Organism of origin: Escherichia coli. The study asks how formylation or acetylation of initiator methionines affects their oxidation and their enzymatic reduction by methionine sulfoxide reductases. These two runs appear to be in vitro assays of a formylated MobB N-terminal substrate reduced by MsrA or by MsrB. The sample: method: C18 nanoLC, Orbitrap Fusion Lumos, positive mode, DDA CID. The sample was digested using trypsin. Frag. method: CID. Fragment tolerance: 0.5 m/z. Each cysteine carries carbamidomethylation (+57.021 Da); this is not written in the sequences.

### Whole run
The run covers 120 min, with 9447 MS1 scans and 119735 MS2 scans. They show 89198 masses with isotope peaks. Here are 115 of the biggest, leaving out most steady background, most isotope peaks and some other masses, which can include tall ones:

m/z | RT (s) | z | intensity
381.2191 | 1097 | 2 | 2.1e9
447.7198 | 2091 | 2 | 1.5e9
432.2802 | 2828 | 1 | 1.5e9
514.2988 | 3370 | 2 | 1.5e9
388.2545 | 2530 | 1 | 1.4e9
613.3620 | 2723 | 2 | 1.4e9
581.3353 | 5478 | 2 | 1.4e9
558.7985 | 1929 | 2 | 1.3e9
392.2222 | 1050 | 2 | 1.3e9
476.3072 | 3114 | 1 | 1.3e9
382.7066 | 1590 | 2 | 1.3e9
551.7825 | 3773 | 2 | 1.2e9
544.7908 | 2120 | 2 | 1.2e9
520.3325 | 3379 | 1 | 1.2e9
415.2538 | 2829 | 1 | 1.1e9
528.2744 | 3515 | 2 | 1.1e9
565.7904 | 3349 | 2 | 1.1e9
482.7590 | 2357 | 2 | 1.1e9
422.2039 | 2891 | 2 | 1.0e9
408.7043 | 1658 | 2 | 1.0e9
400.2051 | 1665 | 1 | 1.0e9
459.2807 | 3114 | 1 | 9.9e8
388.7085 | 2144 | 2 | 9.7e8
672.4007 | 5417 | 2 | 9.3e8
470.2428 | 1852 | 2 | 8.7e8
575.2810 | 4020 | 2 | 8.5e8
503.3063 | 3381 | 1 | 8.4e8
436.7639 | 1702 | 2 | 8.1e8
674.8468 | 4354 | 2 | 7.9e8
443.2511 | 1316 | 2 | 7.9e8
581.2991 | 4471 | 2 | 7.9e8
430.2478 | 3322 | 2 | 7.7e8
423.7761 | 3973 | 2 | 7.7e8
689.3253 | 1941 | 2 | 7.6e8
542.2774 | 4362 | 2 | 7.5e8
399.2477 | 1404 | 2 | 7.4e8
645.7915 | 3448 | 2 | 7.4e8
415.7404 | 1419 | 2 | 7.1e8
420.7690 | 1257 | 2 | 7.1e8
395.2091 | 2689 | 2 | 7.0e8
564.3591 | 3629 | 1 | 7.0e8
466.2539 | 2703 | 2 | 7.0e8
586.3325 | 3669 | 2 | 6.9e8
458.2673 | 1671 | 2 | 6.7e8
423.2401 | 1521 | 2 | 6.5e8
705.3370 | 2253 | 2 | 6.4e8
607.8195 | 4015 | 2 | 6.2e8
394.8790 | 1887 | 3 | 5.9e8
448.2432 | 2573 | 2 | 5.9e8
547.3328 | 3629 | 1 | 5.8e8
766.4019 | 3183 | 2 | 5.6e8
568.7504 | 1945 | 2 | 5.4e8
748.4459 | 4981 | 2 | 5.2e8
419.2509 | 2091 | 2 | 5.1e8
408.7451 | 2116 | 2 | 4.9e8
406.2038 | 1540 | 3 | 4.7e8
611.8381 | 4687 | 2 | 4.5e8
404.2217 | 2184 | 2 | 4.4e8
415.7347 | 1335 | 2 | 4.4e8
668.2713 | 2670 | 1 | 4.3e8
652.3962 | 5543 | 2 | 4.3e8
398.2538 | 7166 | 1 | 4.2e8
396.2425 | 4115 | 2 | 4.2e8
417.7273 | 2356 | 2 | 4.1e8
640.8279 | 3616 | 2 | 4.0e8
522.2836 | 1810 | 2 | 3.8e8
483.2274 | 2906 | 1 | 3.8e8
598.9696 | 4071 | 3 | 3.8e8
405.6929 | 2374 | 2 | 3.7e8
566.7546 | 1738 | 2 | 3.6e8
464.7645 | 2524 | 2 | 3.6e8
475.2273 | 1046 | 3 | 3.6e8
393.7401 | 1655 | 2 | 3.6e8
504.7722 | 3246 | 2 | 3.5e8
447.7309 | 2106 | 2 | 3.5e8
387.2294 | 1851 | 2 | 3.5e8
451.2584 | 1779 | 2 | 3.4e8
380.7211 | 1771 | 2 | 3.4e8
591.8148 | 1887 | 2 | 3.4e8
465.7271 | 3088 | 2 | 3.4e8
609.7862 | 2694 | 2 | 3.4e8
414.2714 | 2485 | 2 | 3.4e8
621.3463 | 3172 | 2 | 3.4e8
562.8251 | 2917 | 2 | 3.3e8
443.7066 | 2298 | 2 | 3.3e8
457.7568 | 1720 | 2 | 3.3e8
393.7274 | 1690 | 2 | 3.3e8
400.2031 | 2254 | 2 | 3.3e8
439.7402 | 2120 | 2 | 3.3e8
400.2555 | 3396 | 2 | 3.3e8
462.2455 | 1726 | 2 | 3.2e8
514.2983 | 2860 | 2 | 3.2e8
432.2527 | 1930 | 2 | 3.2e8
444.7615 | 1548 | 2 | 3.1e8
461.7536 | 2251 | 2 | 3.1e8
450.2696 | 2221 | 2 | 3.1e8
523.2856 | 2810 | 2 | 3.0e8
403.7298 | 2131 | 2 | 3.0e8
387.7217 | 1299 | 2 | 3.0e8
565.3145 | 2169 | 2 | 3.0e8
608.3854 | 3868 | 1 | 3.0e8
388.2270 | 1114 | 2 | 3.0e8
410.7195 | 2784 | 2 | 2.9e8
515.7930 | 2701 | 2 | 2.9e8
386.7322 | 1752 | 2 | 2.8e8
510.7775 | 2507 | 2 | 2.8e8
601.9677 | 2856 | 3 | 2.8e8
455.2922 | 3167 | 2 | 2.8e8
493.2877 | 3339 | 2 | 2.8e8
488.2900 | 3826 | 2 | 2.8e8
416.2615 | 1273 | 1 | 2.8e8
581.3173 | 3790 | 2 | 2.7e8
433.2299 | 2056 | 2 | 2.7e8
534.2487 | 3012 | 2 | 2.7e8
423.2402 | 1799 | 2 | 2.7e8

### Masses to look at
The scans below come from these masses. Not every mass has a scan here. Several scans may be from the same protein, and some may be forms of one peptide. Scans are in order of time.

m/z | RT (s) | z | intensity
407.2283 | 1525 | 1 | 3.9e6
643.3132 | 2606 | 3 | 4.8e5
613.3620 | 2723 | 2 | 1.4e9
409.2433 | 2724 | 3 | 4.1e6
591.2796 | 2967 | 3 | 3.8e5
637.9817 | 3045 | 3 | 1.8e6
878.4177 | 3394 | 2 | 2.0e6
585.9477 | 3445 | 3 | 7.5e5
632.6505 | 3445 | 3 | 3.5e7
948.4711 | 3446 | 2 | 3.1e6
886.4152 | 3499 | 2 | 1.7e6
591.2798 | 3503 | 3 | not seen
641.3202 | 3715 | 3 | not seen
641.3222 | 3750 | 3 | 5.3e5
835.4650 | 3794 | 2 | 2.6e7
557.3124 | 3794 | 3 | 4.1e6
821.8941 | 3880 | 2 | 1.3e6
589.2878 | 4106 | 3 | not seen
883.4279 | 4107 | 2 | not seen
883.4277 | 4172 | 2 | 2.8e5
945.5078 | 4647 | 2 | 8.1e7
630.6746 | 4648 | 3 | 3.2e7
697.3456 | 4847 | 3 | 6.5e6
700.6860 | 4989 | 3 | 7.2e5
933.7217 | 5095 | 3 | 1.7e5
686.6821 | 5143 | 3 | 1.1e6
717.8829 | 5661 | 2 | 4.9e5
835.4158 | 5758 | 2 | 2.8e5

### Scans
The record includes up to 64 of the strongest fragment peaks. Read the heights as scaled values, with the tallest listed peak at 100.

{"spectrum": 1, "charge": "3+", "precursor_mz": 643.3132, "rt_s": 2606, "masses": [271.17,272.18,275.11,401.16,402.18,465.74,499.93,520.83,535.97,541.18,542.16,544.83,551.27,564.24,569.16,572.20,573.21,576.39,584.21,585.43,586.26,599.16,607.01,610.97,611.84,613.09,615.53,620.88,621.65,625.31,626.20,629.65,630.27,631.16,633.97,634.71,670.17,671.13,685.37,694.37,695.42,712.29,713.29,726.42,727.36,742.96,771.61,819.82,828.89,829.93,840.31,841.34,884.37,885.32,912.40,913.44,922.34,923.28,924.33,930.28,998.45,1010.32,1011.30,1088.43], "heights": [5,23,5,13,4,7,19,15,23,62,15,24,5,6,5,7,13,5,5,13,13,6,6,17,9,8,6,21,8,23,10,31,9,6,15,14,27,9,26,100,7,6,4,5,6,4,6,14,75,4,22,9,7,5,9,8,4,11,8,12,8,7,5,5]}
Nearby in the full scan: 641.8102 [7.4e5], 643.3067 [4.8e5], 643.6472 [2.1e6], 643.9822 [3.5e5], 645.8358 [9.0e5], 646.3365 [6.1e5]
Peak annotations: y2 (272.18) | y5 (541.18) | y5++ (271.17) | y6 (670.17) | y8 (840.31) | y10 (998.45) | y10++ (499.93) | b5 (584.21) | b6 (712.29) | b7 (930.28) | b7++ (465.74) | b9 (1088.43) | b9++ (544.83) | b10++ (573.21) | b11++ (629.65) | b12++ (694.37) | b13++ (742.96) | b15++ (828.89) | b7-H2O (912.40) | b11-H2O++ (620.88) | b12-H2O++ (685.37) | b15-H2O++ (819.82) | y5 isotope (542.16) | y6 isotope (671.13) | y8 isotope (841.34)
Sequences that fit: {"RADQIQW(+31.99)SAGIEPGDPR": "85%"}

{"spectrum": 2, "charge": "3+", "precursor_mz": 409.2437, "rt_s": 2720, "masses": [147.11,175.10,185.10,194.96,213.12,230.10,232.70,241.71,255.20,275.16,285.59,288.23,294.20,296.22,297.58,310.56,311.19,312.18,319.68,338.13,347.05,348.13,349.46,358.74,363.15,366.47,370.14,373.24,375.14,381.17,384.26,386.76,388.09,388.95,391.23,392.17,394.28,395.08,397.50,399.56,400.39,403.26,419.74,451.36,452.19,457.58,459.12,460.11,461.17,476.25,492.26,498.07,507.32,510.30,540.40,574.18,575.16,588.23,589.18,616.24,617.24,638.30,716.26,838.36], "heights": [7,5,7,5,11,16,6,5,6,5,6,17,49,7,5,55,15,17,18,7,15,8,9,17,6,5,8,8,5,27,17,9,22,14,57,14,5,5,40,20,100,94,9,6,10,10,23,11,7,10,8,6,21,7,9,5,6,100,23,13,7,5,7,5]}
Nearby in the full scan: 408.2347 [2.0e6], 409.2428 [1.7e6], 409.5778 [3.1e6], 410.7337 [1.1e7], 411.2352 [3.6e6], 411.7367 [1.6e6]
Peak annotations: y1 (147.11) | y2 (275.16) | y3 (388.09) | y4 (459.12) | y4++ (230.10) | y5 (588.23) | y6 (716.26) | y6++ (358.74) | y8++ (457.58) | y9++ (507.32) | b2 (213.12) | b3 (312.18) | b5 (510.30) | b6 (638.30) | b6++ (319.68) | b7++ (384.26) | b8 (838.36) | b8++ (419.74) | b9++ (476.25) | b10++ (540.40) | y3-H2O (370.14) | b4-H2O (391.23) | b5-H2O (492.26) | b6-H2O++ (310.56) | b7-H2O++ (375.14) | a2 (185.10) | a4 (381.17) | b3-H2O or y5++ (294.20) | parent-H2O+++ (403.26) | b4-H2O isotope (392.17) | y5 isotope (589.18)
Sequences that fit: {"VLVPTQEAIQK": "99%"}

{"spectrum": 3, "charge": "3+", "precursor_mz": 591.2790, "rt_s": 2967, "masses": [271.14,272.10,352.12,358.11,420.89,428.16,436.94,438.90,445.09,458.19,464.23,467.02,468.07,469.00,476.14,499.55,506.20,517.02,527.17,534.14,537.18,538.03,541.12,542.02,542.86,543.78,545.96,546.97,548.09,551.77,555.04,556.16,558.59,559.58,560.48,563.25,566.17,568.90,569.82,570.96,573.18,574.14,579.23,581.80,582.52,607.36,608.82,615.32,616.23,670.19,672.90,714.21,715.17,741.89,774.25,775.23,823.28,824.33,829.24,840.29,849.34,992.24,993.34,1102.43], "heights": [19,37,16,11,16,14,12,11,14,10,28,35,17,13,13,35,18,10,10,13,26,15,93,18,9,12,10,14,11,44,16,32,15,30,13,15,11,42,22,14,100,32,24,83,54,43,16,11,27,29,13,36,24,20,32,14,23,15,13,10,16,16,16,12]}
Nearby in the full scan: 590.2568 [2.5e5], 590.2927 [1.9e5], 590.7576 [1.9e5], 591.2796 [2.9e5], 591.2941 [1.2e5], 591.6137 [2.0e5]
Peak annotations: y2 (272.10) | y5 (541.12) | y5++ (271.14) | y6 (670.19) | y8 (840.29) | y8++ (420.89) | y10++ (499.55) | y11++ (608.82) | y12++ (672.90) | b4 (428.16) | b5 (556.16) | b6 (774.25) | b8++ (467.02) | b10 (1102.43) | b10++ (551.77) | b11++ (616.23) | y8-NH3 (823.28) | b11-H2O++ (607.36) | b14-H2O++ (741.89) | y5 isotope (542.02) | b6 isotope (775.23) | y8-NH3 isotope (824.33)
Sequences that fit: {"ADQIQW(+31.99)SAGIEPGDPR": "40%"}

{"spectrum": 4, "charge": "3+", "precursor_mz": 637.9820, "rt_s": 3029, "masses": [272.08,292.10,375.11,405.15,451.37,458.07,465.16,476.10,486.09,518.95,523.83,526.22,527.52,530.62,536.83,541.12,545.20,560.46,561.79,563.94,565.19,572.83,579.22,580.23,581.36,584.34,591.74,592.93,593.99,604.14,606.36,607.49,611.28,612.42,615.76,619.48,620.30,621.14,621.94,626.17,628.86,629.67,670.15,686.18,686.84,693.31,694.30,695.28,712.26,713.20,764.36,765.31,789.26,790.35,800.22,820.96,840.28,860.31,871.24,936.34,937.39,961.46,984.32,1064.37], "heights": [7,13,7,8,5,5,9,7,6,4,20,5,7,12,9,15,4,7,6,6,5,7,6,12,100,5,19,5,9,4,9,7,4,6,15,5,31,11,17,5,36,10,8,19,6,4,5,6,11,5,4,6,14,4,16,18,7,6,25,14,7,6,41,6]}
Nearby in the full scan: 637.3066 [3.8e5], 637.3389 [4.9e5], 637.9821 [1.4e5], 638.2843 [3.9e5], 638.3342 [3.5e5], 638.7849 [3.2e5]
Relative to scan 1, this peptide measures about 15.99 Da lighter. The peaks in common include that scan's b5, b6, y2, y5, y6 and y8. Moved by the same mass, divided by the ion's charge: that scan's b9++ to 536.83, b11++ to 621.94, b12++ to 686.18, b15++ to 820.96.
Peak annotations: y2 (272.08) | y5 (541.12) | y6 (670.15) | y8 (840.28) | b5 (584.34) | b6 (712.26) | b9++ (536.83) | b11++ (621.94) | b12++ (686.18) | b15++ (820.96) | y11-H2O++ (591.74) | b6 isotope (713.20)
Sequences that fit: {"RADQIQW(+15.99)SAGIEPGDPR": "70%"}

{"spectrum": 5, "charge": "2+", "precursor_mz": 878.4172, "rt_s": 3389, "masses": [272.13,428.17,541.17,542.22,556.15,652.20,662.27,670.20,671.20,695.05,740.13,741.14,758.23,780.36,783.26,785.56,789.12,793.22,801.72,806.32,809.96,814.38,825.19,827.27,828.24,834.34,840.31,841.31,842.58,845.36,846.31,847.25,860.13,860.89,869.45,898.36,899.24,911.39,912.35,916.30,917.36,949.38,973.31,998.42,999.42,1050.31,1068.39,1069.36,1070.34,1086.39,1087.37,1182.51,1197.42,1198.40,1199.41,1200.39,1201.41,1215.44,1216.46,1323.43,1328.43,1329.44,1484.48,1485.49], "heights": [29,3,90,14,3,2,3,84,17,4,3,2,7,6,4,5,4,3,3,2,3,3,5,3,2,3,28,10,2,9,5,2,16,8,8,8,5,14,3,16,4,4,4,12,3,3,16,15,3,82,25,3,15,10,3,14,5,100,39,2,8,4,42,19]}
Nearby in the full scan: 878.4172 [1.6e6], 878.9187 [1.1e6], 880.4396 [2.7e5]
Compared with scan 1, this peptide measures about 172.10 Da lighter. Shared peaks include scan 1's y2, y5, y6, y8 and y10. Shifted by that mass: scan 1's b7 to 758.23 (b6 here), b9 to 916.30 (b8 here).
Peak annotations: y2 (272.13) | y5 (541.17) | y6 (670.20) | y7 (783.26) | y8 (840.31) | y9 (911.39) | y10 (998.42) | y11 (1200.39) | y12 (1328.43) | b4 (428.17) | b5 (556.15) | b6 (758.23) | b7 (845.36) | b8 (916.30) | b9 (973.31) | b10 (1086.39) | b11 (1215.44) | b14 (1484.48) | y6-H2O (652.20) | y11-H2O (1182.51) | b6-H2O (740.13) | b7-H2O (827.27) | b8-H2O (898.36) | b10-H2O (1068.39) | b11-H2O (1197.42) | parent-H2O++ (869.45) | y5 isotope (542.22) | y6 isotope (671.20) | y8 isotope (841.31) | b7 isotope (846.31) | y9 isotope (912.35) | b8 isotope (917.36) | y10 isotope (999.42) | b10 isotope (1087.37) | y11 isotope (1201.41) | b11 isotope (1216.46) | y12 isotope (1329.44) | b14 isotope (1485.49)
Sequences that fit: {"ADQIQW(+15.99)SAGIEPGDPR": "90%"}

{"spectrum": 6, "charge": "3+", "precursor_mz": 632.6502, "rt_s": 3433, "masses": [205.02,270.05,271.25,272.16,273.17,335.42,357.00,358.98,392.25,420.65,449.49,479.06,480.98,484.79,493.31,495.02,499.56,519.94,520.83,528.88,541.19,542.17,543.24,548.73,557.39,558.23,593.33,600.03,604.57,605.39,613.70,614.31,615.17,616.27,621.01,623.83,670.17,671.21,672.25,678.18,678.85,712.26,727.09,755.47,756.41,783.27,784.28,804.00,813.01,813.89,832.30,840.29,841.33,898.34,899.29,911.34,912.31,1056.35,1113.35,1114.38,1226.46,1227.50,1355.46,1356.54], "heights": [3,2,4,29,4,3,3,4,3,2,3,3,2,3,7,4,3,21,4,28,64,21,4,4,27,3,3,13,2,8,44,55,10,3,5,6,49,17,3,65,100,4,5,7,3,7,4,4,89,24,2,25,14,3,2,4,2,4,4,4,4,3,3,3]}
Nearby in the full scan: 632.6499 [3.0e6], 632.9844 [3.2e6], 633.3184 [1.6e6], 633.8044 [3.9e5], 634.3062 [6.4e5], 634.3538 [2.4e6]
Relative to scan 1, this peptide measures about 31.99 Da lighter. Recurring here: that scan's b6, y2, y5, y6, y8 and y10++. Moved by the same mass, divided by the ion's charge: scan 1's b7 to 898.34, b9 to 1056.35, b9++ to 528.88, b10++ to 557.39, b12++ to 678.18.
Peak annotations: y2 (272.16) | y5 (541.19) | y6 (670.17) | y7 (783.27) | y7++ (392.25) | y8 (840.29) | y8++ (420.65) | y9 (911.34) | y10++ (499.56) | b6 (712.26) | b7 (898.34) | b8++ (493.31) | b9 (1056.35) | b9++ (528.88) | b10 (1113.35) | b10++ (557.39) | b11 (1226.46) | b11++ (614.31) | b12 (1355.46) | b12++ (678.18) | b14++ (755.47) | b15++ (813.01) | b9-H2O++ (519.94) | y5 isotope (542.17) | y6 isotope (671.21) | y7 isotope (784.28) | y8 isotope (841.33) | b7 isotope (899.29) | y9 isotope (912.31) | b10 isotope (1114.38) | b11 isotope (1227.50) | b12 isotope (1356.54)
Sequences that fit: {"RADQIQWSAGIEPGDPR": "99%"}

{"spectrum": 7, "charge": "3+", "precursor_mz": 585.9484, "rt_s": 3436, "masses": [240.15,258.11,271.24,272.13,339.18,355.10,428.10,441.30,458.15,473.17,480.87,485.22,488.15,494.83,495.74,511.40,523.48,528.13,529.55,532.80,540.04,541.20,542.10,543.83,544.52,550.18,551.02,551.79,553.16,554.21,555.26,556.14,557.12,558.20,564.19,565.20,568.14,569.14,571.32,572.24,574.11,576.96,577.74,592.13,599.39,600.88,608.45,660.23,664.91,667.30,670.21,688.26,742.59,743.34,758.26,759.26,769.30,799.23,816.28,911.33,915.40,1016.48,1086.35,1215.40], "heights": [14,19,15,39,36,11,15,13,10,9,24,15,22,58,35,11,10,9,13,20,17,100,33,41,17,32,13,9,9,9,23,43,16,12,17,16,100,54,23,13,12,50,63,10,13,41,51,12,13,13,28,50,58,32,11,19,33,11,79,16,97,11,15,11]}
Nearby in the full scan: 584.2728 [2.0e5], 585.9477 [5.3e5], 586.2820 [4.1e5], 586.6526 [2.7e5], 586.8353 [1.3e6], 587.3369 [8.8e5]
Peak annotations: y2 (272.13) | y5 (541.20) | y5++ (271.24) | y6 (670.21) | y9 (911.33) | y11++ (600.88) | y12++ (664.91) | b4 (428.10) | b5 (556.14) | b6 (758.26) | b10 (1086.35) | b10++ (543.83) | b11 (1215.40) | b11++ (608.45) | b14++ (742.59) | b11-H2O++ (599.39) | y5 isotope (542.10) | b5 isotope (557.12)
Sequences that fit: {"ADQIQW(+15.99)SAGIEPGDPR": "40%"}

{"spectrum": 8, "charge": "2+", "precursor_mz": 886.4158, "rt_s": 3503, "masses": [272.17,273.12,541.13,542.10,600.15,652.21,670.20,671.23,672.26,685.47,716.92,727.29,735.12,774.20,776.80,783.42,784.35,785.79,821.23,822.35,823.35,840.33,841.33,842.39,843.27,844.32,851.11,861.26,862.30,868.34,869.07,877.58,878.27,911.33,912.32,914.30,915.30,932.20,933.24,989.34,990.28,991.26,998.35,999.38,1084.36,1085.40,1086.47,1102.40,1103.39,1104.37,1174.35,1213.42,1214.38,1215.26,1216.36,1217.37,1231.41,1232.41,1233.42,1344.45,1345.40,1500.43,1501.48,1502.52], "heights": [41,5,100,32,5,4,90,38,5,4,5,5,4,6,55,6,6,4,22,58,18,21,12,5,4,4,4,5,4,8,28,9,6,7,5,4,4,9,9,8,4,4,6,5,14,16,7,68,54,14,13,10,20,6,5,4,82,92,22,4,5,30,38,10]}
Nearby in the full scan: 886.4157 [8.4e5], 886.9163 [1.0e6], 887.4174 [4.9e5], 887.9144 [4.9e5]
Compared with scan 1, this peptide measures about 156.10 Da lighter. Shared peaks include scan 1's y2, y5, y6, y8 and y10. Shifted by that mass: scan 1's b7 to 774.20 (b6 here), b9 to 932.20 (b8 here).
Peak annotations: y2 (272.17) | y5 (541.13) | y6 (670.20) | y7 (783.42) | y8 (840.33) | y9 (911.33) | y10 (998.35) | y12 (1344.45) | b6 (774.20) | b7 (861.26) | b8 (932.20) | b9 (989.34) | b10 (1102.40) | b11 (1231.41) | b14 (1500.43) | y6-H2O (652.21) | y14-H2O++ (784.35) | b7-NH3 (844.32) | b8-H2O (914.30) | b10-H2O (1084.36) | b10-NH3 (1085.40) | b11-H2O (1213.42) | b11-NH3 (1214.38) | parent-H2O++ (877.58) | y5 isotope (542.10) | y6 isotope (671.23) | y8 isotope (841.33) | y9 isotope (912.32) | b9 isotope (990.28) | b10-NH3 isotope (1086.47) | b10 isotope (1103.39) | b11-NH3 isotope (1215.26)
Sequences that fit: {"ADQIQW(+31.99)SAGIEPGDPR": "90%"}

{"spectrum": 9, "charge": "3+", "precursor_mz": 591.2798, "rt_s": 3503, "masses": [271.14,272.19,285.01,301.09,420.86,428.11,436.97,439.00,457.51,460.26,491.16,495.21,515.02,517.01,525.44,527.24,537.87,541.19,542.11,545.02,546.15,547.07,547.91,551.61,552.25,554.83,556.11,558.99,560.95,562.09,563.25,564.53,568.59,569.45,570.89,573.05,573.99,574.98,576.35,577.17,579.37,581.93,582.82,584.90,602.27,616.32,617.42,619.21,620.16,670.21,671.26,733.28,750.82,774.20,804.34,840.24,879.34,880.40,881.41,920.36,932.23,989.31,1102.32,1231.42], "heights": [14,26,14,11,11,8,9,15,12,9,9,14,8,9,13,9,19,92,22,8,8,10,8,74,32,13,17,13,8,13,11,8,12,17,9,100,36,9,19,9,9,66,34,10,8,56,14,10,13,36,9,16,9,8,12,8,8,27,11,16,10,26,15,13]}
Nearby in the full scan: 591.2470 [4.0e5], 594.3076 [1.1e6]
The same neutral mass as scan 8, in a different charge state and at about the same time. Recurring here: scan 8's b6, b8, b9, b11, y2, y5, y6 and y8.
Peak annotations: y2 (272.19) | y5 (541.19) | y5++ (271.14) | y6 (670.21) | y8 (840.24) | y8++ (420.86) | b4 (428.11) | b5 (556.11) | b6 (774.20) | b8 (932.23) | b9 (989.31) | b9++ (495.21) | b10++ (551.61) | b11 (1231.42) | b11++ (616.32) | b14++ (750.82) | y5 isotope (542.11) | y6 isotope (671.26)
Sequences that fit: {"ADQIQW(+31.99)SAGIEPGDPR": "85%"}

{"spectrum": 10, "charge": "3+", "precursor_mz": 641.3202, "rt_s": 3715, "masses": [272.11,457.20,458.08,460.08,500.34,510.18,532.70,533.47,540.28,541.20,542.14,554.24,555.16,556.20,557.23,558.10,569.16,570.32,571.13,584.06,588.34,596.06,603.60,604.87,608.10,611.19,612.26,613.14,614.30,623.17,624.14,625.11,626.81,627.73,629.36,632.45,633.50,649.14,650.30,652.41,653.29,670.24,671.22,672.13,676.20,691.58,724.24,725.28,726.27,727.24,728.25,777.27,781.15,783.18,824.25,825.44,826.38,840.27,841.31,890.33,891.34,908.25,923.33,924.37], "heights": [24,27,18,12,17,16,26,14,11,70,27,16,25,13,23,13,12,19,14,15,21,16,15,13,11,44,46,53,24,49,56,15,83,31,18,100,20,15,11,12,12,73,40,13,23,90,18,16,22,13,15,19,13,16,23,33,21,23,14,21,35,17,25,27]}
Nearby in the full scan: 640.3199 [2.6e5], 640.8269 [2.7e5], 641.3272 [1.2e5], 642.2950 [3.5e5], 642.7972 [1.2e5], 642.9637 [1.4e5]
Peak annotations: y2 (272.11) | y5 (541.20) | y6 (670.24) | y7 (783.18) | y8 (840.27) | y14++ (777.27) | b7 (924.37) | b10++ (570.32) | b11++ (626.81) | b12++ (691.58) | y5 isotope (542.14) | y6 isotope (671.22) | y8 isotope (841.31)
Sequences that fit: {"(+26.02)-RADQIQWSAGIEPGDPR": "30%"}

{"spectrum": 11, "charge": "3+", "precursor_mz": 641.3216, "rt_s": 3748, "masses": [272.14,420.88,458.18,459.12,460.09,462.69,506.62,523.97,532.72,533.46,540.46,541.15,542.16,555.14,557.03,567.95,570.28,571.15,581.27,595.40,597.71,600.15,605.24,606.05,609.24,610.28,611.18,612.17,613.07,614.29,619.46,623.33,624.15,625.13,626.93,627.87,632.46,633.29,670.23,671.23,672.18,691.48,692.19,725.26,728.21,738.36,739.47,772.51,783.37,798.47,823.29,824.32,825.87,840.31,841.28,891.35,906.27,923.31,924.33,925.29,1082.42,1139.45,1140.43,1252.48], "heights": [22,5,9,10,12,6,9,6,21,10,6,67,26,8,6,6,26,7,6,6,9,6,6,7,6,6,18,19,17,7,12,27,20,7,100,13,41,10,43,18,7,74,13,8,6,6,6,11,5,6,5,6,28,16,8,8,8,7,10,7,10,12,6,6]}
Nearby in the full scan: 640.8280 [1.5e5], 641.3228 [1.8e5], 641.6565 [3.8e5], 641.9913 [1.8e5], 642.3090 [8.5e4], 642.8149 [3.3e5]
Relative to scan 6, this peptide measures about 26.01 Da heavier. Shared peaks include that scan's y2, y5, y6, y7, y8 and y8++. Moved by the same mass, divided by the ion's charge: that scan's b6 to 738.36, b7 to 924.33, b8++ to 506.62, b9 to 1082.42, b10 to 1139.45.
Peak annotations: y2 (272.14) | y5 (541.15) | y6 (670.23) | y7 (783.37) | y8 (840.31) | y8++ (420.88) | b5 (610.28) | b6 (738.36) | b7 (924.33) | b7++ (462.69) | b8++ (506.62) | b9 (1082.42) | b10 (1139.45) | b10++ (570.28) | b11 (1252.48) | b11++ (626.93) | b12++ (691.48) | y8-NH3 (823.29) | b7-H2O (906.27) | b9-H2O++ (532.72) | b15++ or y15-H2O++ (825.87) | y5 isotope (542.16) | y6 isotope (671.23) | y8 isotope (841.28) | b7 isotope (925.29) | b10 isotope (1140.43)
Sequences that fit: {"(+26.02)-RADQIQWSAGIEPGDPR": "65%"}

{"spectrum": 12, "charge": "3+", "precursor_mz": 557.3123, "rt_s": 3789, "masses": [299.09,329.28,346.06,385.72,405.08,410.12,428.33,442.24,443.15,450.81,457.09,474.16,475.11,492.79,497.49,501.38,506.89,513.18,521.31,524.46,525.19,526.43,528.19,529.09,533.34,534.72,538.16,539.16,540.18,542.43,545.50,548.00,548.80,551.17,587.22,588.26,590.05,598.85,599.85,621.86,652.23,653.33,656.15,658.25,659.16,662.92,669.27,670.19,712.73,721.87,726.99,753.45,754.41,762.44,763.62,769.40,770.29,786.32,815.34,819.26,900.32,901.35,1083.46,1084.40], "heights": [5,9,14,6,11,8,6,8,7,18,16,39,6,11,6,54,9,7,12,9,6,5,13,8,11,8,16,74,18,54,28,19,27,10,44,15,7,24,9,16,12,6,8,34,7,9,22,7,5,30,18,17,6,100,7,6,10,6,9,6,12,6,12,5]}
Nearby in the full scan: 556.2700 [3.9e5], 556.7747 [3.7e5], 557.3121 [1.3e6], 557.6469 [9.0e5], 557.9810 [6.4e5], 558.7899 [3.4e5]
Peak annotations: y3 (346.06) | y4 (474.16) | y5 (587.22) | y6 (658.25) | y7 (786.32) | y9 (900.32) | y9++ (450.81) | y10++ (501.38) | y13++ (621.86) | y15++ (721.87) | b7 (669.27) | b8 (770.29) | b8++ (385.72) | b11++ (506.89) | b12 (1083.46) | b12++ (542.43) | b13++ (598.85) | b14++ (662.92) | b15++ (726.99) | b16++ (762.44) | y7-NH3 (769.40) | y11-H2O++ (548.80) | b4-H2O (410.12) | b6-H2O (538.16) | b6-NH3 (539.16) | b7-NH3 (652.23) | b9-H2O++ (405.08) | b12-H2O++ (533.34) | b16-H2O++ (753.45) | a6 (528.19) | y4-NH3 or a5 (457.09) | parent-H2O+++ (551.17) | y4 isotope (475.11) | b6-NH3 isotope (540.18) | y5 isotope (588.26) | b7-NH3 isotope (653.33) | y6 isotope (659.16) | b7 isotope (670.19) | y9 isotope (901.35) | b12 isotope (1084.40)
Sequences that fit: {"INSLGALTGGQALQQAK": "99%"}

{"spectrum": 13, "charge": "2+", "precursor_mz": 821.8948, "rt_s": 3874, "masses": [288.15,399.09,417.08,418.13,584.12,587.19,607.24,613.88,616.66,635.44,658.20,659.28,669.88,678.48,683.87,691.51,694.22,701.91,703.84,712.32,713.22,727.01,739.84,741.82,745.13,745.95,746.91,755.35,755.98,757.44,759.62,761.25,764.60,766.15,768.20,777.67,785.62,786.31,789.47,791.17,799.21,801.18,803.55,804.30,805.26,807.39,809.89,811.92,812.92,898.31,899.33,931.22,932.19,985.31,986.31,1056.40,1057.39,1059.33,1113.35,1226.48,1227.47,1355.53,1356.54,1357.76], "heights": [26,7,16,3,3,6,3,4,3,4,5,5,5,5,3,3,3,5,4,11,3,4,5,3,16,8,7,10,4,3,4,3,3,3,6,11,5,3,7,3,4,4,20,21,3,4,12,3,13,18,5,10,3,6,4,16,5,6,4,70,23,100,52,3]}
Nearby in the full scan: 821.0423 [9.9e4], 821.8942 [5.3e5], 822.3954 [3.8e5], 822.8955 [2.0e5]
Against scan 6, the neutral mass is about 253.15 Da lighter. Shared peaks include that scan's b6, b7, b9, b10, b11, b12 and b14++. Shifted by that mass: scan 6's y5 to 288.15 (y3 here), y6 to 417.08 (y4 here), y8 to 587.19 (y6 here), y9 to 658.20 (y7 here).
Peak annotations: y3 (288.15) | y4 (417.08) | y6 (587.19) | y7 (658.20) | y8 (745.13) | y9 (931.22) | y10 (1059.33) | b5 (584.12) | b6 (712.32) | b7 (898.31) | b8 (985.31) | b9 (1056.40) | b10 (1113.35) | b11 (1226.48) | b12 (1355.53) | b14++ (755.35) | y4-H2O (399.09) | b6-H2O (694.22) | parent-H2O++ (812.92) | y4 isotope (418.13) | b6 isotope (713.22) | y8 isotope (745.95) | b7 isotope (899.33) | y9 isotope (932.19) | b8 isotope (986.31) | b9 isotope (1057.39) | b11 isotope (1227.47) | b12 isotope (1356.54)
Sequences that fit: {"RADQIQWSAGIEPGD": "99%"}

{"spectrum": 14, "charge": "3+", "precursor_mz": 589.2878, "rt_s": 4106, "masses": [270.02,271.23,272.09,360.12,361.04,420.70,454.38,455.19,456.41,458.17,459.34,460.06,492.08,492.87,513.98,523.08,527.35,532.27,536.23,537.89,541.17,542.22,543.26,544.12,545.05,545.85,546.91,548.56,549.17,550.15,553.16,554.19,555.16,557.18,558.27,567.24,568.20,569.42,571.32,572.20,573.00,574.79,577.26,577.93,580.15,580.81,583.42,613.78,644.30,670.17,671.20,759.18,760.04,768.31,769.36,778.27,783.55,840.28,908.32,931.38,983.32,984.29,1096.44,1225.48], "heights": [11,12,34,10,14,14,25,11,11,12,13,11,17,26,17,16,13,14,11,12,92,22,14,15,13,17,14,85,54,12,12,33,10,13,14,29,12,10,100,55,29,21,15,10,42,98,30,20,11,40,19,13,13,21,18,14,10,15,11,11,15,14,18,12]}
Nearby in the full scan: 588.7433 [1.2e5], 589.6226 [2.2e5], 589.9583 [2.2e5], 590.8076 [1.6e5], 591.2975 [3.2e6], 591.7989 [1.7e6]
Against scan 8, this peptide measures about 5.98 Da lighter. The peaks in common include scan 8's y2, y5, y6 and y8. Shifted by that mass: scan 8's b6 to 768.31, b9 to 983.32, b10 to 1096.44, b11 to 1225.48.
Peak annotations: y2 (272.09) | y5 (541.17) | y5++ (271.23) | y6 (670.17) | y8 (840.28) | y8++ (420.70) | y9++ (456.41) | b6 (768.31) | b9 (983.32) | b9++ (492.08) | b10 (1096.44) | b10++ (548.56) | b11 (1225.48) | b8-H2O (908.32) | a5 (554.19) | parent-H2O+++ (583.42) | y5 isotope (542.22) | y6 isotope (671.20)
Sequences that fit: {"(+26.02)-ADQIQWSAGIEPGDPR": "70%"}

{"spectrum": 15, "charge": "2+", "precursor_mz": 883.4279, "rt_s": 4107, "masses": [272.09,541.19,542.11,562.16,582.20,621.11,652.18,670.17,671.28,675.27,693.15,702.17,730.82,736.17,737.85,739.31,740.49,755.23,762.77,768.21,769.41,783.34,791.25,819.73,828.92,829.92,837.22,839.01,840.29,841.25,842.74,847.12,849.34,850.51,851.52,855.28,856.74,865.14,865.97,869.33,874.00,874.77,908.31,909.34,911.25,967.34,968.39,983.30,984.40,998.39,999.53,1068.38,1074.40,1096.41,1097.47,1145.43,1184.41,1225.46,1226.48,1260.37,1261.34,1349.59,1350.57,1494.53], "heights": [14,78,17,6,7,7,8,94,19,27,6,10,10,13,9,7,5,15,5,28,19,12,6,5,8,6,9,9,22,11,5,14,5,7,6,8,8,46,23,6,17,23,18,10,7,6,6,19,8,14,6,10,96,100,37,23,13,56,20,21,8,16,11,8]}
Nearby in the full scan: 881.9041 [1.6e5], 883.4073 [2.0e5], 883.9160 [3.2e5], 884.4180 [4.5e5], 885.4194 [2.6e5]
Relative to scan 8, the neutral mass is about 5.98 Da lighter. The peaks in common include scan 8's y2, y5, y6, y7, y8, y9 and y10. Shifted by that mass: scan 8's b6 to 768.21, b7 to 855.28, b9 to 983.30, b10 to 1096.41, b11 to 1225.46.
Peak annotations: y2 (272.09) | y5 (541.19) | y6 (670.17) | y7 (783.34) | y8 (840.29) | y9 (911.25) | y10 (998.39) | y11 (1184.41) | b5 (582.20) | b6 (768.21) | b7 (855.28) | b9 (983.30) | b10 (1096.41) | b11 (1225.46) | b14 (1494.53) | y6-H2O (652.18) | b7-H2O (837.22) | b8-H2O (908.31) | a10 (1068.38) | y5 isotope (542.11) | y6 isotope (671.28) | y8 isotope (841.25) | b9 isotope (984.40) | y10 isotope (999.53) | b10 isotope (1097.47) | b11 isotope (1226.48)
Sequences that fit: {"(+26.02)-ADQIQWSAGIEPGDPR": "85%"}

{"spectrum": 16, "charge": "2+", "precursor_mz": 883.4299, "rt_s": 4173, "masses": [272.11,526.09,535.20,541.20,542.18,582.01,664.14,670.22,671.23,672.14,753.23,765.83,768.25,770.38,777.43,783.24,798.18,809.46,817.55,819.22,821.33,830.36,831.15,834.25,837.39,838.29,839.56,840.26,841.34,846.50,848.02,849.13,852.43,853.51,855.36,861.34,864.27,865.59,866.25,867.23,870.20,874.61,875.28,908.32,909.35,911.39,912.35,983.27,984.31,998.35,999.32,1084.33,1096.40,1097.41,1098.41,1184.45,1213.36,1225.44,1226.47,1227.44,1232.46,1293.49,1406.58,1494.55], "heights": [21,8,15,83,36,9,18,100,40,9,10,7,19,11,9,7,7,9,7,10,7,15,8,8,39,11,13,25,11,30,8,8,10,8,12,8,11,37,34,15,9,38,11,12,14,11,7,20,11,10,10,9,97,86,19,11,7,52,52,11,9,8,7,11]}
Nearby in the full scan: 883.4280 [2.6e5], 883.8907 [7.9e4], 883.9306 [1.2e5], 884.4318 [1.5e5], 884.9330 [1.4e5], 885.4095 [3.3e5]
The same precursor as scan 15. The peaks in common include scan 15's y2, y5, y6, y7, y8, y9, y10 and y11.
Peak annotations: y2 (272.11) | y5 (541.20) | y6 (670.22) | y7 (783.24) | y8 (840.26) | y9 (911.39) | y10 (998.35) | y11 (1184.45) | y14++ (777.43) | b6 (768.25) | b7 (855.36) | b9 (983.27) | b10 (1096.40) | b11 (1225.44) | b14 (1494.55) | b7-H2O (837.39) | b8-H2O (908.32) | b8-NH3 (909.35) | parent-H2O++ (874.61) | y5 isotope (542.18) | y6 isotope (671.23) | y8 isotope (841.34) | y9 isotope (912.35) | b9 isotope (984.31) | b10 isotope (1097.41)
Sequences that fit: {"(+26.02)-ADQIQWSAGIEPGDPR": "85%"}

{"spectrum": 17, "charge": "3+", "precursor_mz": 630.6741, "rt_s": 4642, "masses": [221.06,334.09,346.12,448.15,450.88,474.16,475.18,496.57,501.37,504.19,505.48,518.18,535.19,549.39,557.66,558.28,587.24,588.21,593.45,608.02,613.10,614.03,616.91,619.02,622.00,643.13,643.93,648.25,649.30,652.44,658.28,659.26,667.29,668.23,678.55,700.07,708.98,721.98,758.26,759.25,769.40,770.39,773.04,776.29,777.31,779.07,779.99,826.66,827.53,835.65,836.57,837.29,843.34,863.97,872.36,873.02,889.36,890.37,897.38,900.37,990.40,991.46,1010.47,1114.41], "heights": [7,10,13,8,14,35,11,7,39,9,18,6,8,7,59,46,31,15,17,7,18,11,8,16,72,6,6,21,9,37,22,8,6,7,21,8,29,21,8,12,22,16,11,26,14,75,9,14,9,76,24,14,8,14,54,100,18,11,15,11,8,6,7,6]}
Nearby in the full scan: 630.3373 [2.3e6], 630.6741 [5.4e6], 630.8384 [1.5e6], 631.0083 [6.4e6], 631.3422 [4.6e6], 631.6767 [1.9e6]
Compared with scan 12, the neutral mass is about 220.09 Da heavier. Recurring here: scan 12's y4, y5, y6, y9, y9++, y10++, y13++ and y15++. Moved by the same mass, divided by the ion's charge: scan 12's b7 to 889.36 (b9 here), b8 to 990.40 (b10 here), b11++ to 616.91 (b13++ here), b12++ to 652.44 (b14++ here), b13++ to 708.98 (b15++ here).
Peak annotations: y3 (346.12) | y4 (474.16) | y5 (587.24) | y6 (658.28) | y8 (843.34) | y9 (900.37) | y9++ (450.88) | y10++ (501.37) | y11 (1114.41) | y11++ (557.66) | y12++ (593.45) | y13++ (622.00) | y14++ (678.55) | y15++ (721.98) | y16++ (779.07) | y17++ (835.65) | b2 (221.06) | b3 (334.09) | b4 (448.15) | b5 (535.19) | b6 (648.25) | b8 (776.29) | b9 (889.36) | b10 (990.40) | b13++ (616.91) | b14++ (652.44) | b15++ (708.98) | b16++ (773.04) | b17++ (837.29) | b18++ (872.36) | b5-NH3 (518.18) | b8-H2O (758.26) | b8-NH3 (759.25) | y4 isotope (475.18) | y5 isotope (588.21) | b6 isotope (649.30) | y6 isotope (659.26) | b8 isotope (777.31) | b9 isotope (890.37)
Sequences that fit: {"GYINSLGALTGGQALQQAK": "99%"}

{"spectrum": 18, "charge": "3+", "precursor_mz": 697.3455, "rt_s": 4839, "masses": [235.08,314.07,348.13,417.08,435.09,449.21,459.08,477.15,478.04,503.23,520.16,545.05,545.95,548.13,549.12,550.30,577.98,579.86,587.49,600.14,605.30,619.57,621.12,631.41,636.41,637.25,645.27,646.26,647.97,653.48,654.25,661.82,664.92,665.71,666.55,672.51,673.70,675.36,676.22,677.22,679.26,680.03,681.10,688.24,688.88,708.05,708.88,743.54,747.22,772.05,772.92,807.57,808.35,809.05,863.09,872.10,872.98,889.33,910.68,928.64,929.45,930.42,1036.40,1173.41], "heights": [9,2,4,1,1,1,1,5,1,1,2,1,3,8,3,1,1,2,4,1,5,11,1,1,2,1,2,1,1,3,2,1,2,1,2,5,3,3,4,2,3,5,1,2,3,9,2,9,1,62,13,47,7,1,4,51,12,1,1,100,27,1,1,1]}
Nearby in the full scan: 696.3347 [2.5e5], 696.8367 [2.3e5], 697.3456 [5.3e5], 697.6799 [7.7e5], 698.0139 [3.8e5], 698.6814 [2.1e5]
Peak annotations: y6 (645.27) | y10++ (587.49) | y12++ (672.51) | y13++ (708.05) | y14++ (743.54) | y15++ (772.05) | y16++ (807.57) | y17++ (872.10) | y18++ (928.64) | y18+++ (619.57) | b2 (235.08) | b3 (348.13) | b4 (477.15) | b5 (548.13) | b6 (605.30) | b7 (676.22) | y17-H2O++ (863.09) | b4 isotope (478.04) | b5 isotope (549.12) | b7 isotope (677.22)
Sequences that fit: {"AM(+31.99)IEAGAAAVHFEDQLASVK": "85%"}

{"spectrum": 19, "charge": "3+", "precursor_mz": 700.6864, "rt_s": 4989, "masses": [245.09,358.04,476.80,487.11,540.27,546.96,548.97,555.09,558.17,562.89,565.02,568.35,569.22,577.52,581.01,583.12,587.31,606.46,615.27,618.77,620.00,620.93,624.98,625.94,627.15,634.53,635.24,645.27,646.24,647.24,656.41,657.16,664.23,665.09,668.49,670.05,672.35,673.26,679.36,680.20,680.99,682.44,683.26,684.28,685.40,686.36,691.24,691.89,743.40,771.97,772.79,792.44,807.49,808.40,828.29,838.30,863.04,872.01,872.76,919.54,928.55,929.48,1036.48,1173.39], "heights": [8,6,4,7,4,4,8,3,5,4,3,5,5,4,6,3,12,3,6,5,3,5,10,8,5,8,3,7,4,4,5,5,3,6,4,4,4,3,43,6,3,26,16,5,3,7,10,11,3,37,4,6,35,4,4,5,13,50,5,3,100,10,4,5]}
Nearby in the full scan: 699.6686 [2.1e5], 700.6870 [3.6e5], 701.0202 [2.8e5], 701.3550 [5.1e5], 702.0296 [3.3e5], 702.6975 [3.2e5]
Relative to scan 18, this peptide measures about 10.02 Da heavier. The peaks in common include scan 18's y12++, y15++, y16++, y17++ and y18++. Shifted by that mass: scan 18's b2 to 245.09, b5 to 558.17, b6 to 615.27, b7 to 686.36.
Peak annotations: y9 (1036.48) | y12++ (672.35) | y15++ (771.97) | y16++ (807.49) | y17++ (872.01) | y18++ (928.55) | b2 (245.09) | b5 (558.17) | b6 (615.27) | b7 (686.36) | b9 (828.29) | b12++ (606.46) | b15++ (792.44) | y17-H2O++ (863.04) | b5-H2O (540.27) | y10++ or a6 (587.31)
Sequences that fit: {"(+26.02)-AM(+15.99)IEAGAAAVHFEDQLASVK": "90%"}

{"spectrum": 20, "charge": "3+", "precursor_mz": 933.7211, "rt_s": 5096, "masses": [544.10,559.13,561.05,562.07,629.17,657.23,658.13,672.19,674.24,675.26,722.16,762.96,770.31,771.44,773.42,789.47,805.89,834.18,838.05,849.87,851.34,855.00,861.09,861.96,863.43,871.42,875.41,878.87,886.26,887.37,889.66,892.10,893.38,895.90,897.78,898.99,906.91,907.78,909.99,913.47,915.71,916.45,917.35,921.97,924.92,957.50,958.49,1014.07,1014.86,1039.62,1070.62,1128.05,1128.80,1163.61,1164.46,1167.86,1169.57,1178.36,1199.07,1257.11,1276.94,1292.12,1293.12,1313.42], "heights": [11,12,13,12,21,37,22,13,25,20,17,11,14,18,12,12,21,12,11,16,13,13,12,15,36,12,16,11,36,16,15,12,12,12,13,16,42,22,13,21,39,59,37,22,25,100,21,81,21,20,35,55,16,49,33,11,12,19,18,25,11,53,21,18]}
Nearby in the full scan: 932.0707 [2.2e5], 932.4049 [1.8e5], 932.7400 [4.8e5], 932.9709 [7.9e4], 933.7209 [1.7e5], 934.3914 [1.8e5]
Peak annotations: y7 (851.34) | y11++ (657.23) | y13++ (805.89) | y14++ (863.43) | y15++ (906.91) | y16++ (957.50) | y17++ (1014.07) | y18++ (1070.62) | y19++ (1128.05) | y20++ (1163.61) | y21++ (1199.07) | y23++ (1292.12) | b8 (773.42) | b9 (886.26) | b19++ (1039.62) | b21++ (1169.57) | y11 or b24++ (1313.42) | b9 isotope (887.37)
Sequences that fit: {"TDADAADLITSDCDPYDSEFITGER plus a sodium ion in place of a proton (+21.982 Da), site not determined": "90%"}

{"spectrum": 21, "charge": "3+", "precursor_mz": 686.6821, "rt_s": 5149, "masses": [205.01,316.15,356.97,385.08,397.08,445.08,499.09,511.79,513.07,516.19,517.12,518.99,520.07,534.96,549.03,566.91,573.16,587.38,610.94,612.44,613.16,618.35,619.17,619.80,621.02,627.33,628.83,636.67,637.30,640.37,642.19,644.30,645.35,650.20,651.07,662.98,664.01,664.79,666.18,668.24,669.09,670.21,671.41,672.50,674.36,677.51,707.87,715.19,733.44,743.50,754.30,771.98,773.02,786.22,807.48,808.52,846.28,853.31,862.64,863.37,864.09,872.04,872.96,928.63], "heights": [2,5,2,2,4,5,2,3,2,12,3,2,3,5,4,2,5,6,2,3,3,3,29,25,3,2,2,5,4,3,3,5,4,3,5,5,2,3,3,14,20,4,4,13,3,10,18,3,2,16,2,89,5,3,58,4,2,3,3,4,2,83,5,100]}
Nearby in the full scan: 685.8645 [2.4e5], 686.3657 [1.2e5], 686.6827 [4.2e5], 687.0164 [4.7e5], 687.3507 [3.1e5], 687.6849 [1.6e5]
Compared with scan 18, the neutral mass is about 31.99 Da lighter. Shared peaks include that scan's y10++, y12++, y13++, y14++, y15++, y16++, y17++ and y18++. Shifted by that mass: scan 18's b4 to 445.08, b5 to 516.19, b6 to 573.16, b7 to 644.30.
Peak annotations: y10++ (587.38) | y12++ (672.50) | y13++ (707.87) | y14++ (743.50) | y15++ (771.98) | y16++ (807.48) | y17++ (872.04) | y18++ (928.63) | b4 (445.08) | b5 (516.19) | b6 (573.16) | b7 (644.30) | b11++ (511.79) | b5 isotope (517.12)
Sequences that fit: {"AMIEAGAAAVHFEDQLASVK": "99%"}

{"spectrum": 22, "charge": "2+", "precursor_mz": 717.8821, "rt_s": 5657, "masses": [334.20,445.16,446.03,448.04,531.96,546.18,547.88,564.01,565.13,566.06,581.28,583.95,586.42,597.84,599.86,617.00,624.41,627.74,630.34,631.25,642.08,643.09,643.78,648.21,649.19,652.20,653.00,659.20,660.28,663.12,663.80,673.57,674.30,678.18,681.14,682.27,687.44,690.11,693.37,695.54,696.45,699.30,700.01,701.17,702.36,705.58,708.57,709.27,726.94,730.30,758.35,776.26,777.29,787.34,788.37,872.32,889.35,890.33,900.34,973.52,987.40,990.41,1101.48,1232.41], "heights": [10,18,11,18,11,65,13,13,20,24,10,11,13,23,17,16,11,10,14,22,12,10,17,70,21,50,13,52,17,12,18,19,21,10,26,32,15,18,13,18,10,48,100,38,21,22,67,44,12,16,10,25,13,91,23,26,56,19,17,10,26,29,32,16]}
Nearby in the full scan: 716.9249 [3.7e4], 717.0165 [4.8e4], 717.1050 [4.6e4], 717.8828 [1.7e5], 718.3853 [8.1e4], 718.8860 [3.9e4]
Against scan 17, this peptide measures about 455.25 Da lighter. Recurring here: scan 17's b3, b4, b6, b8, b9 and b10. Moved by the same mass: scan 17's y9 to 445.16 (y5 here), y11 to 659.20 (y7 here).
Peak annotations: y5 (445.16) | y6 (546.18) | y7 (659.20) | y8 (730.30) | y9 (787.34) | y10 (900.34) | y11 (987.40) | y12 (1101.48) | b3 (334.20) | b4 (448.04) | b6 (648.21) | b8 (776.26) | b9 (889.35) | b10 (990.41) | b6-NH3 (631.25) | b8-H2O (758.35) | b9-NH3 (872.32) | parent-H2O++ (708.57) | b6 isotope (649.19) | y7 isotope (660.28) | b8 isotope (777.29) | y9 isotope (788.37) | b9 isotope (890.33)
Sequences that fit: {"GYINSLGALTGGQAL": "99%"}

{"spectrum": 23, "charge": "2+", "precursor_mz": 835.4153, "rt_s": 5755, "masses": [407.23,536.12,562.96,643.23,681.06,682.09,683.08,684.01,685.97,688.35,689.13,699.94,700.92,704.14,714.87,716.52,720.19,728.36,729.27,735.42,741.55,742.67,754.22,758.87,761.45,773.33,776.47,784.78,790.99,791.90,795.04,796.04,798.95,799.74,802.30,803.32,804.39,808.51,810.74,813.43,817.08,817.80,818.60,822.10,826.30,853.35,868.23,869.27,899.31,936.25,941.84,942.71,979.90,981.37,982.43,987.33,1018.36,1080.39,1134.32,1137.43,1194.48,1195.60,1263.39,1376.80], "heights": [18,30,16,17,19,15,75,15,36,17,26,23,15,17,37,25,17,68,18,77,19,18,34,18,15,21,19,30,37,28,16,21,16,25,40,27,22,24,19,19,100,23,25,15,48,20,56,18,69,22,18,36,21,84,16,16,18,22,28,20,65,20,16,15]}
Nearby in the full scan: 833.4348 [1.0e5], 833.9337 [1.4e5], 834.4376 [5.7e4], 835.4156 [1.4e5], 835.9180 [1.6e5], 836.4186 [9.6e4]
Peak annotations: y3 (407.23) | y4 (536.12) | y5 (683.08) | y6 (754.22) | y7 (868.23) | y8 (981.37) | y9 (1080.39) | y10 (1137.43) | y11 (1194.48) | y13++ (699.94) | y14++ (735.42) | y15++ (799.74) | b8 (689.13) | b9 (802.30) | b11 (987.33) | b12 (1134.32) | b13 (1263.39) | b10-NH3 (899.31) | parent-H2O++ (826.30) | y5 isotope (684.01) | b9 isotope (803.32) | y7 isotope (869.27) | y8 isotope (982.43) | y11 isotope (1195.60)
Sequences that fit: {"AEAGFGGVLNAFELM(+15.99)K": "99%"}

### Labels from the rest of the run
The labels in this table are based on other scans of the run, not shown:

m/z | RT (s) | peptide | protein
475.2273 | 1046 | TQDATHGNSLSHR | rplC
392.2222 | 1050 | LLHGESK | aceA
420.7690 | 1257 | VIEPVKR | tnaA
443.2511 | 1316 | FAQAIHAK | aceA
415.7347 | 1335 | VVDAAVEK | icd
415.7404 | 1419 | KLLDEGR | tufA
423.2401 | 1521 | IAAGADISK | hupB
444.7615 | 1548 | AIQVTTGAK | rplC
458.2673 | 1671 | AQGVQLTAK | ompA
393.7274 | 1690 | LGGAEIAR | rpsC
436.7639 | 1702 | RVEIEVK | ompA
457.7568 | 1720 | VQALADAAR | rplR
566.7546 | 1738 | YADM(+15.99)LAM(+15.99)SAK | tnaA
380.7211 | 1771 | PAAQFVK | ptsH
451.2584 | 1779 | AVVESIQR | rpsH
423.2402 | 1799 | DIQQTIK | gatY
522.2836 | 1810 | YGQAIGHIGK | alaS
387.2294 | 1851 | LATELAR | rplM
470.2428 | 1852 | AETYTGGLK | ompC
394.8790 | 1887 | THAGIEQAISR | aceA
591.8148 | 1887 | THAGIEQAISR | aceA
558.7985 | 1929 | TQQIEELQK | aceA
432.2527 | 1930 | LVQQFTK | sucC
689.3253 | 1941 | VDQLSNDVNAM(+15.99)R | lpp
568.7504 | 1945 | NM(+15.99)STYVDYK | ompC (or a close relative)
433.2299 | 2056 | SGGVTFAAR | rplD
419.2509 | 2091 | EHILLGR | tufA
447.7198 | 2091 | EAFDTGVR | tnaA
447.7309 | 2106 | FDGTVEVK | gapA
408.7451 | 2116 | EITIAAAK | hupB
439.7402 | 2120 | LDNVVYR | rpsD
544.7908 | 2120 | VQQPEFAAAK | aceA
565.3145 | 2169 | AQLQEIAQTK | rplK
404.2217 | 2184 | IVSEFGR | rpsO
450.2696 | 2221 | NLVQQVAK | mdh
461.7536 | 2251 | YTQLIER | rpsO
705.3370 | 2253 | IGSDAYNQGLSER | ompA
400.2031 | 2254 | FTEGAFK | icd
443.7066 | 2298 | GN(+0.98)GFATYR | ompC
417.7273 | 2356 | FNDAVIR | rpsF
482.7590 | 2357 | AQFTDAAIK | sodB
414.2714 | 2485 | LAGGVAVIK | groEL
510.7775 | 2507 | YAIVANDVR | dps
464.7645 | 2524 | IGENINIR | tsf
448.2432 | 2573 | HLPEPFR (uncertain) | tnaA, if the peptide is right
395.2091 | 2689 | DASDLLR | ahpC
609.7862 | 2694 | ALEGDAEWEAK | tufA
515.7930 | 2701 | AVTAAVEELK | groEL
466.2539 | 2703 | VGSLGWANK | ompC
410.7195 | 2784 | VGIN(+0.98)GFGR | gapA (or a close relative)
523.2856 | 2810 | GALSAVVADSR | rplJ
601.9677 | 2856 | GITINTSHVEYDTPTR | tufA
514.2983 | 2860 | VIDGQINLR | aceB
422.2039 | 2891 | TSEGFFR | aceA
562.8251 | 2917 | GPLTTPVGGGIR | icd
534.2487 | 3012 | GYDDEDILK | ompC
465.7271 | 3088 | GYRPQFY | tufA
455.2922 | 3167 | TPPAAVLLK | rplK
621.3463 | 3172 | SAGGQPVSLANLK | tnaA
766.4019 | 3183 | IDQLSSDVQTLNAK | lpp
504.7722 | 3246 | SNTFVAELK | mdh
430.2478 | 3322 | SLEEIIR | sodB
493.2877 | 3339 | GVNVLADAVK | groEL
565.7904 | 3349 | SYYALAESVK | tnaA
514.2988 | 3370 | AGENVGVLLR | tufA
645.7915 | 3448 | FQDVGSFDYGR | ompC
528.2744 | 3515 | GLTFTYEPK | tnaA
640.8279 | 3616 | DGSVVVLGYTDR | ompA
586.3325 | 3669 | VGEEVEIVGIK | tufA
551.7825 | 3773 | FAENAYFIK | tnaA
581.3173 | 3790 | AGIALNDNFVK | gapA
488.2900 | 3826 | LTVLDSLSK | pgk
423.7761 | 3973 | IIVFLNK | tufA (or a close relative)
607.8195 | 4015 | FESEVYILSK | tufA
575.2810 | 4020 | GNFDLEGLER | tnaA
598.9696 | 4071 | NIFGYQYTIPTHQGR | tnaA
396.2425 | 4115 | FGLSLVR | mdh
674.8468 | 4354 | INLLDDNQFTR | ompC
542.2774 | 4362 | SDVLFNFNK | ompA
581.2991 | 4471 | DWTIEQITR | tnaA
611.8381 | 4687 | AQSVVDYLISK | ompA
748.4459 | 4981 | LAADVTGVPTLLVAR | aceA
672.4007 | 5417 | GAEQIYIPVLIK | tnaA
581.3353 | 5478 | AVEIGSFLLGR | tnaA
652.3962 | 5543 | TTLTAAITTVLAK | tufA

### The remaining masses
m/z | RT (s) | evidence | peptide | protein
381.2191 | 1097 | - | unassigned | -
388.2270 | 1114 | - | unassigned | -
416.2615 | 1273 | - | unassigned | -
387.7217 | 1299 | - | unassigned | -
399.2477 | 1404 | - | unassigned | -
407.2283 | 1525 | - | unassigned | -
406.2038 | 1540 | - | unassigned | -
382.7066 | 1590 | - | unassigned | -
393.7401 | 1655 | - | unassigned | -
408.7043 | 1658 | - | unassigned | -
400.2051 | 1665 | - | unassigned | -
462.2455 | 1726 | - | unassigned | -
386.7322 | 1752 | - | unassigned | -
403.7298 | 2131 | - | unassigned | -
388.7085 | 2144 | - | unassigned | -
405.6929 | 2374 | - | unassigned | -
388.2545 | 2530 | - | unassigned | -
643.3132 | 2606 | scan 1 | RADQIQW(+31.99)SAGIEPGDPR | aceA
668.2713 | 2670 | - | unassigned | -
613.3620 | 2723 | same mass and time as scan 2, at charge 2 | VLVPTQEAIQK | aceA
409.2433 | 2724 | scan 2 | VLVPTQEAIQK | aceA
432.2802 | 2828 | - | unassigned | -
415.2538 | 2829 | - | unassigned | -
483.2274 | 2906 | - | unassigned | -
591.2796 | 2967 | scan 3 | ADQIQW(+31.99)SAGIEPGDPR (only a guess) | aceA, if the peptide is right
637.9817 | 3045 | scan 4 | RADQIQW(+15.99)SAGIEPGDPR (uncertain) | aceA, if the peptide is right
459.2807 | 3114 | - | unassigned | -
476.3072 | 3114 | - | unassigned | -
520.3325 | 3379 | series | probably an ethoxylated polymer, in a series 44.026 Da apart in neutral mass | -
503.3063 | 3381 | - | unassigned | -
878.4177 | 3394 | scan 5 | ADQIQW(+15.99)SAGIEPGDPR | aceA
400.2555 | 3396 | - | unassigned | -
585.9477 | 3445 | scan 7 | ADQIQW(+15.99)SAGIEPGDPR (only a guess) | aceA, if the peptide is right
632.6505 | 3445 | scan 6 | RADQIQWSAGIEPGDPR | aceA
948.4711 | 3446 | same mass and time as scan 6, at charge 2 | RADQIQWSAGIEPGDPR | aceA
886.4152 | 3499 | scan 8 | ADQIQW(+31.99)SAGIEPGDPR | aceA
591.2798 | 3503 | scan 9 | ADQIQW(+31.99)SAGIEPGDPR | aceA
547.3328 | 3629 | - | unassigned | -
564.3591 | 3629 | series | probably an ethoxylated polymer, in a series 44.026 Da apart in neutral mass | -
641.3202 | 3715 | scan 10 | (+26.02)-RADQIQWSAGIEPGDPR (only a guess) | aceA, if the peptide is right
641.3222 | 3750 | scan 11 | (+26.02)-RADQIQWSAGIEPGDPR (uncertain) | aceA, if the peptide is right
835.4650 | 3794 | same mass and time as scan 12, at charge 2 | INSLGALTGGQALQQAK | aceA
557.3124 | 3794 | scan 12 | INSLGALTGGQALQQAK | aceA
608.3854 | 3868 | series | probably an ethoxylated polymer, in a series 44.026 Da apart in neutral mass | -
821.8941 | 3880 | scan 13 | RADQIQWSAGIEPGD | aceA
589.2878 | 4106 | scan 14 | (+26.02)-ADQIQWSAGIEPGDPR (uncertain) | aceA, if the peptide is right
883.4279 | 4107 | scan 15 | (+26.02)-ADQIQWSAGIEPGDPR | aceA
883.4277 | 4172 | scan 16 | (+26.02)-ADQIQWSAGIEPGDPR | aceA
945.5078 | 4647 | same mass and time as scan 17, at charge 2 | GYINSLGALTGGQALQQAK | aceA
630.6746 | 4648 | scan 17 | GYINSLGALTGGQALQQAK | aceA
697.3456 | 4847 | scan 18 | AM(+31.99)IEAGAAAVHFEDQLASVK | aceA
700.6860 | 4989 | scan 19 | (+26.02)-AM(+15.99)IEAGAAAVHFEDQLASVK | aceA
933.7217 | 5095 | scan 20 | TDADAADLITSDCDPYDSEFITGER plus a sodium ion in place of a proton (+21.982 Da), site not determined | aceA
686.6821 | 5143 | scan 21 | AMIEAGAAAVHFEDQLASVK | aceA
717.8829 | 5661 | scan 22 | GYINSLGALTGGQAL | aceA
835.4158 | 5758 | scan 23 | AEAGFGGVLNAFELM(+15.99)K | aceA
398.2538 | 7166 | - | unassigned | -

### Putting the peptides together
- Scans 1, 2, 5, 6, 8, 9, 12, 13, 15, 16, 17, 18, 19, 20, 21, 22 and 23: 10 peptides of Isocitrate lyase (aceA, P0A9G6). These scans cover residues 64-82, 130-146, 158-193, 202-212 and 233-257 of its 434 residues. Scans 3, 4, 7, 10, 11 and 14 may belong here too.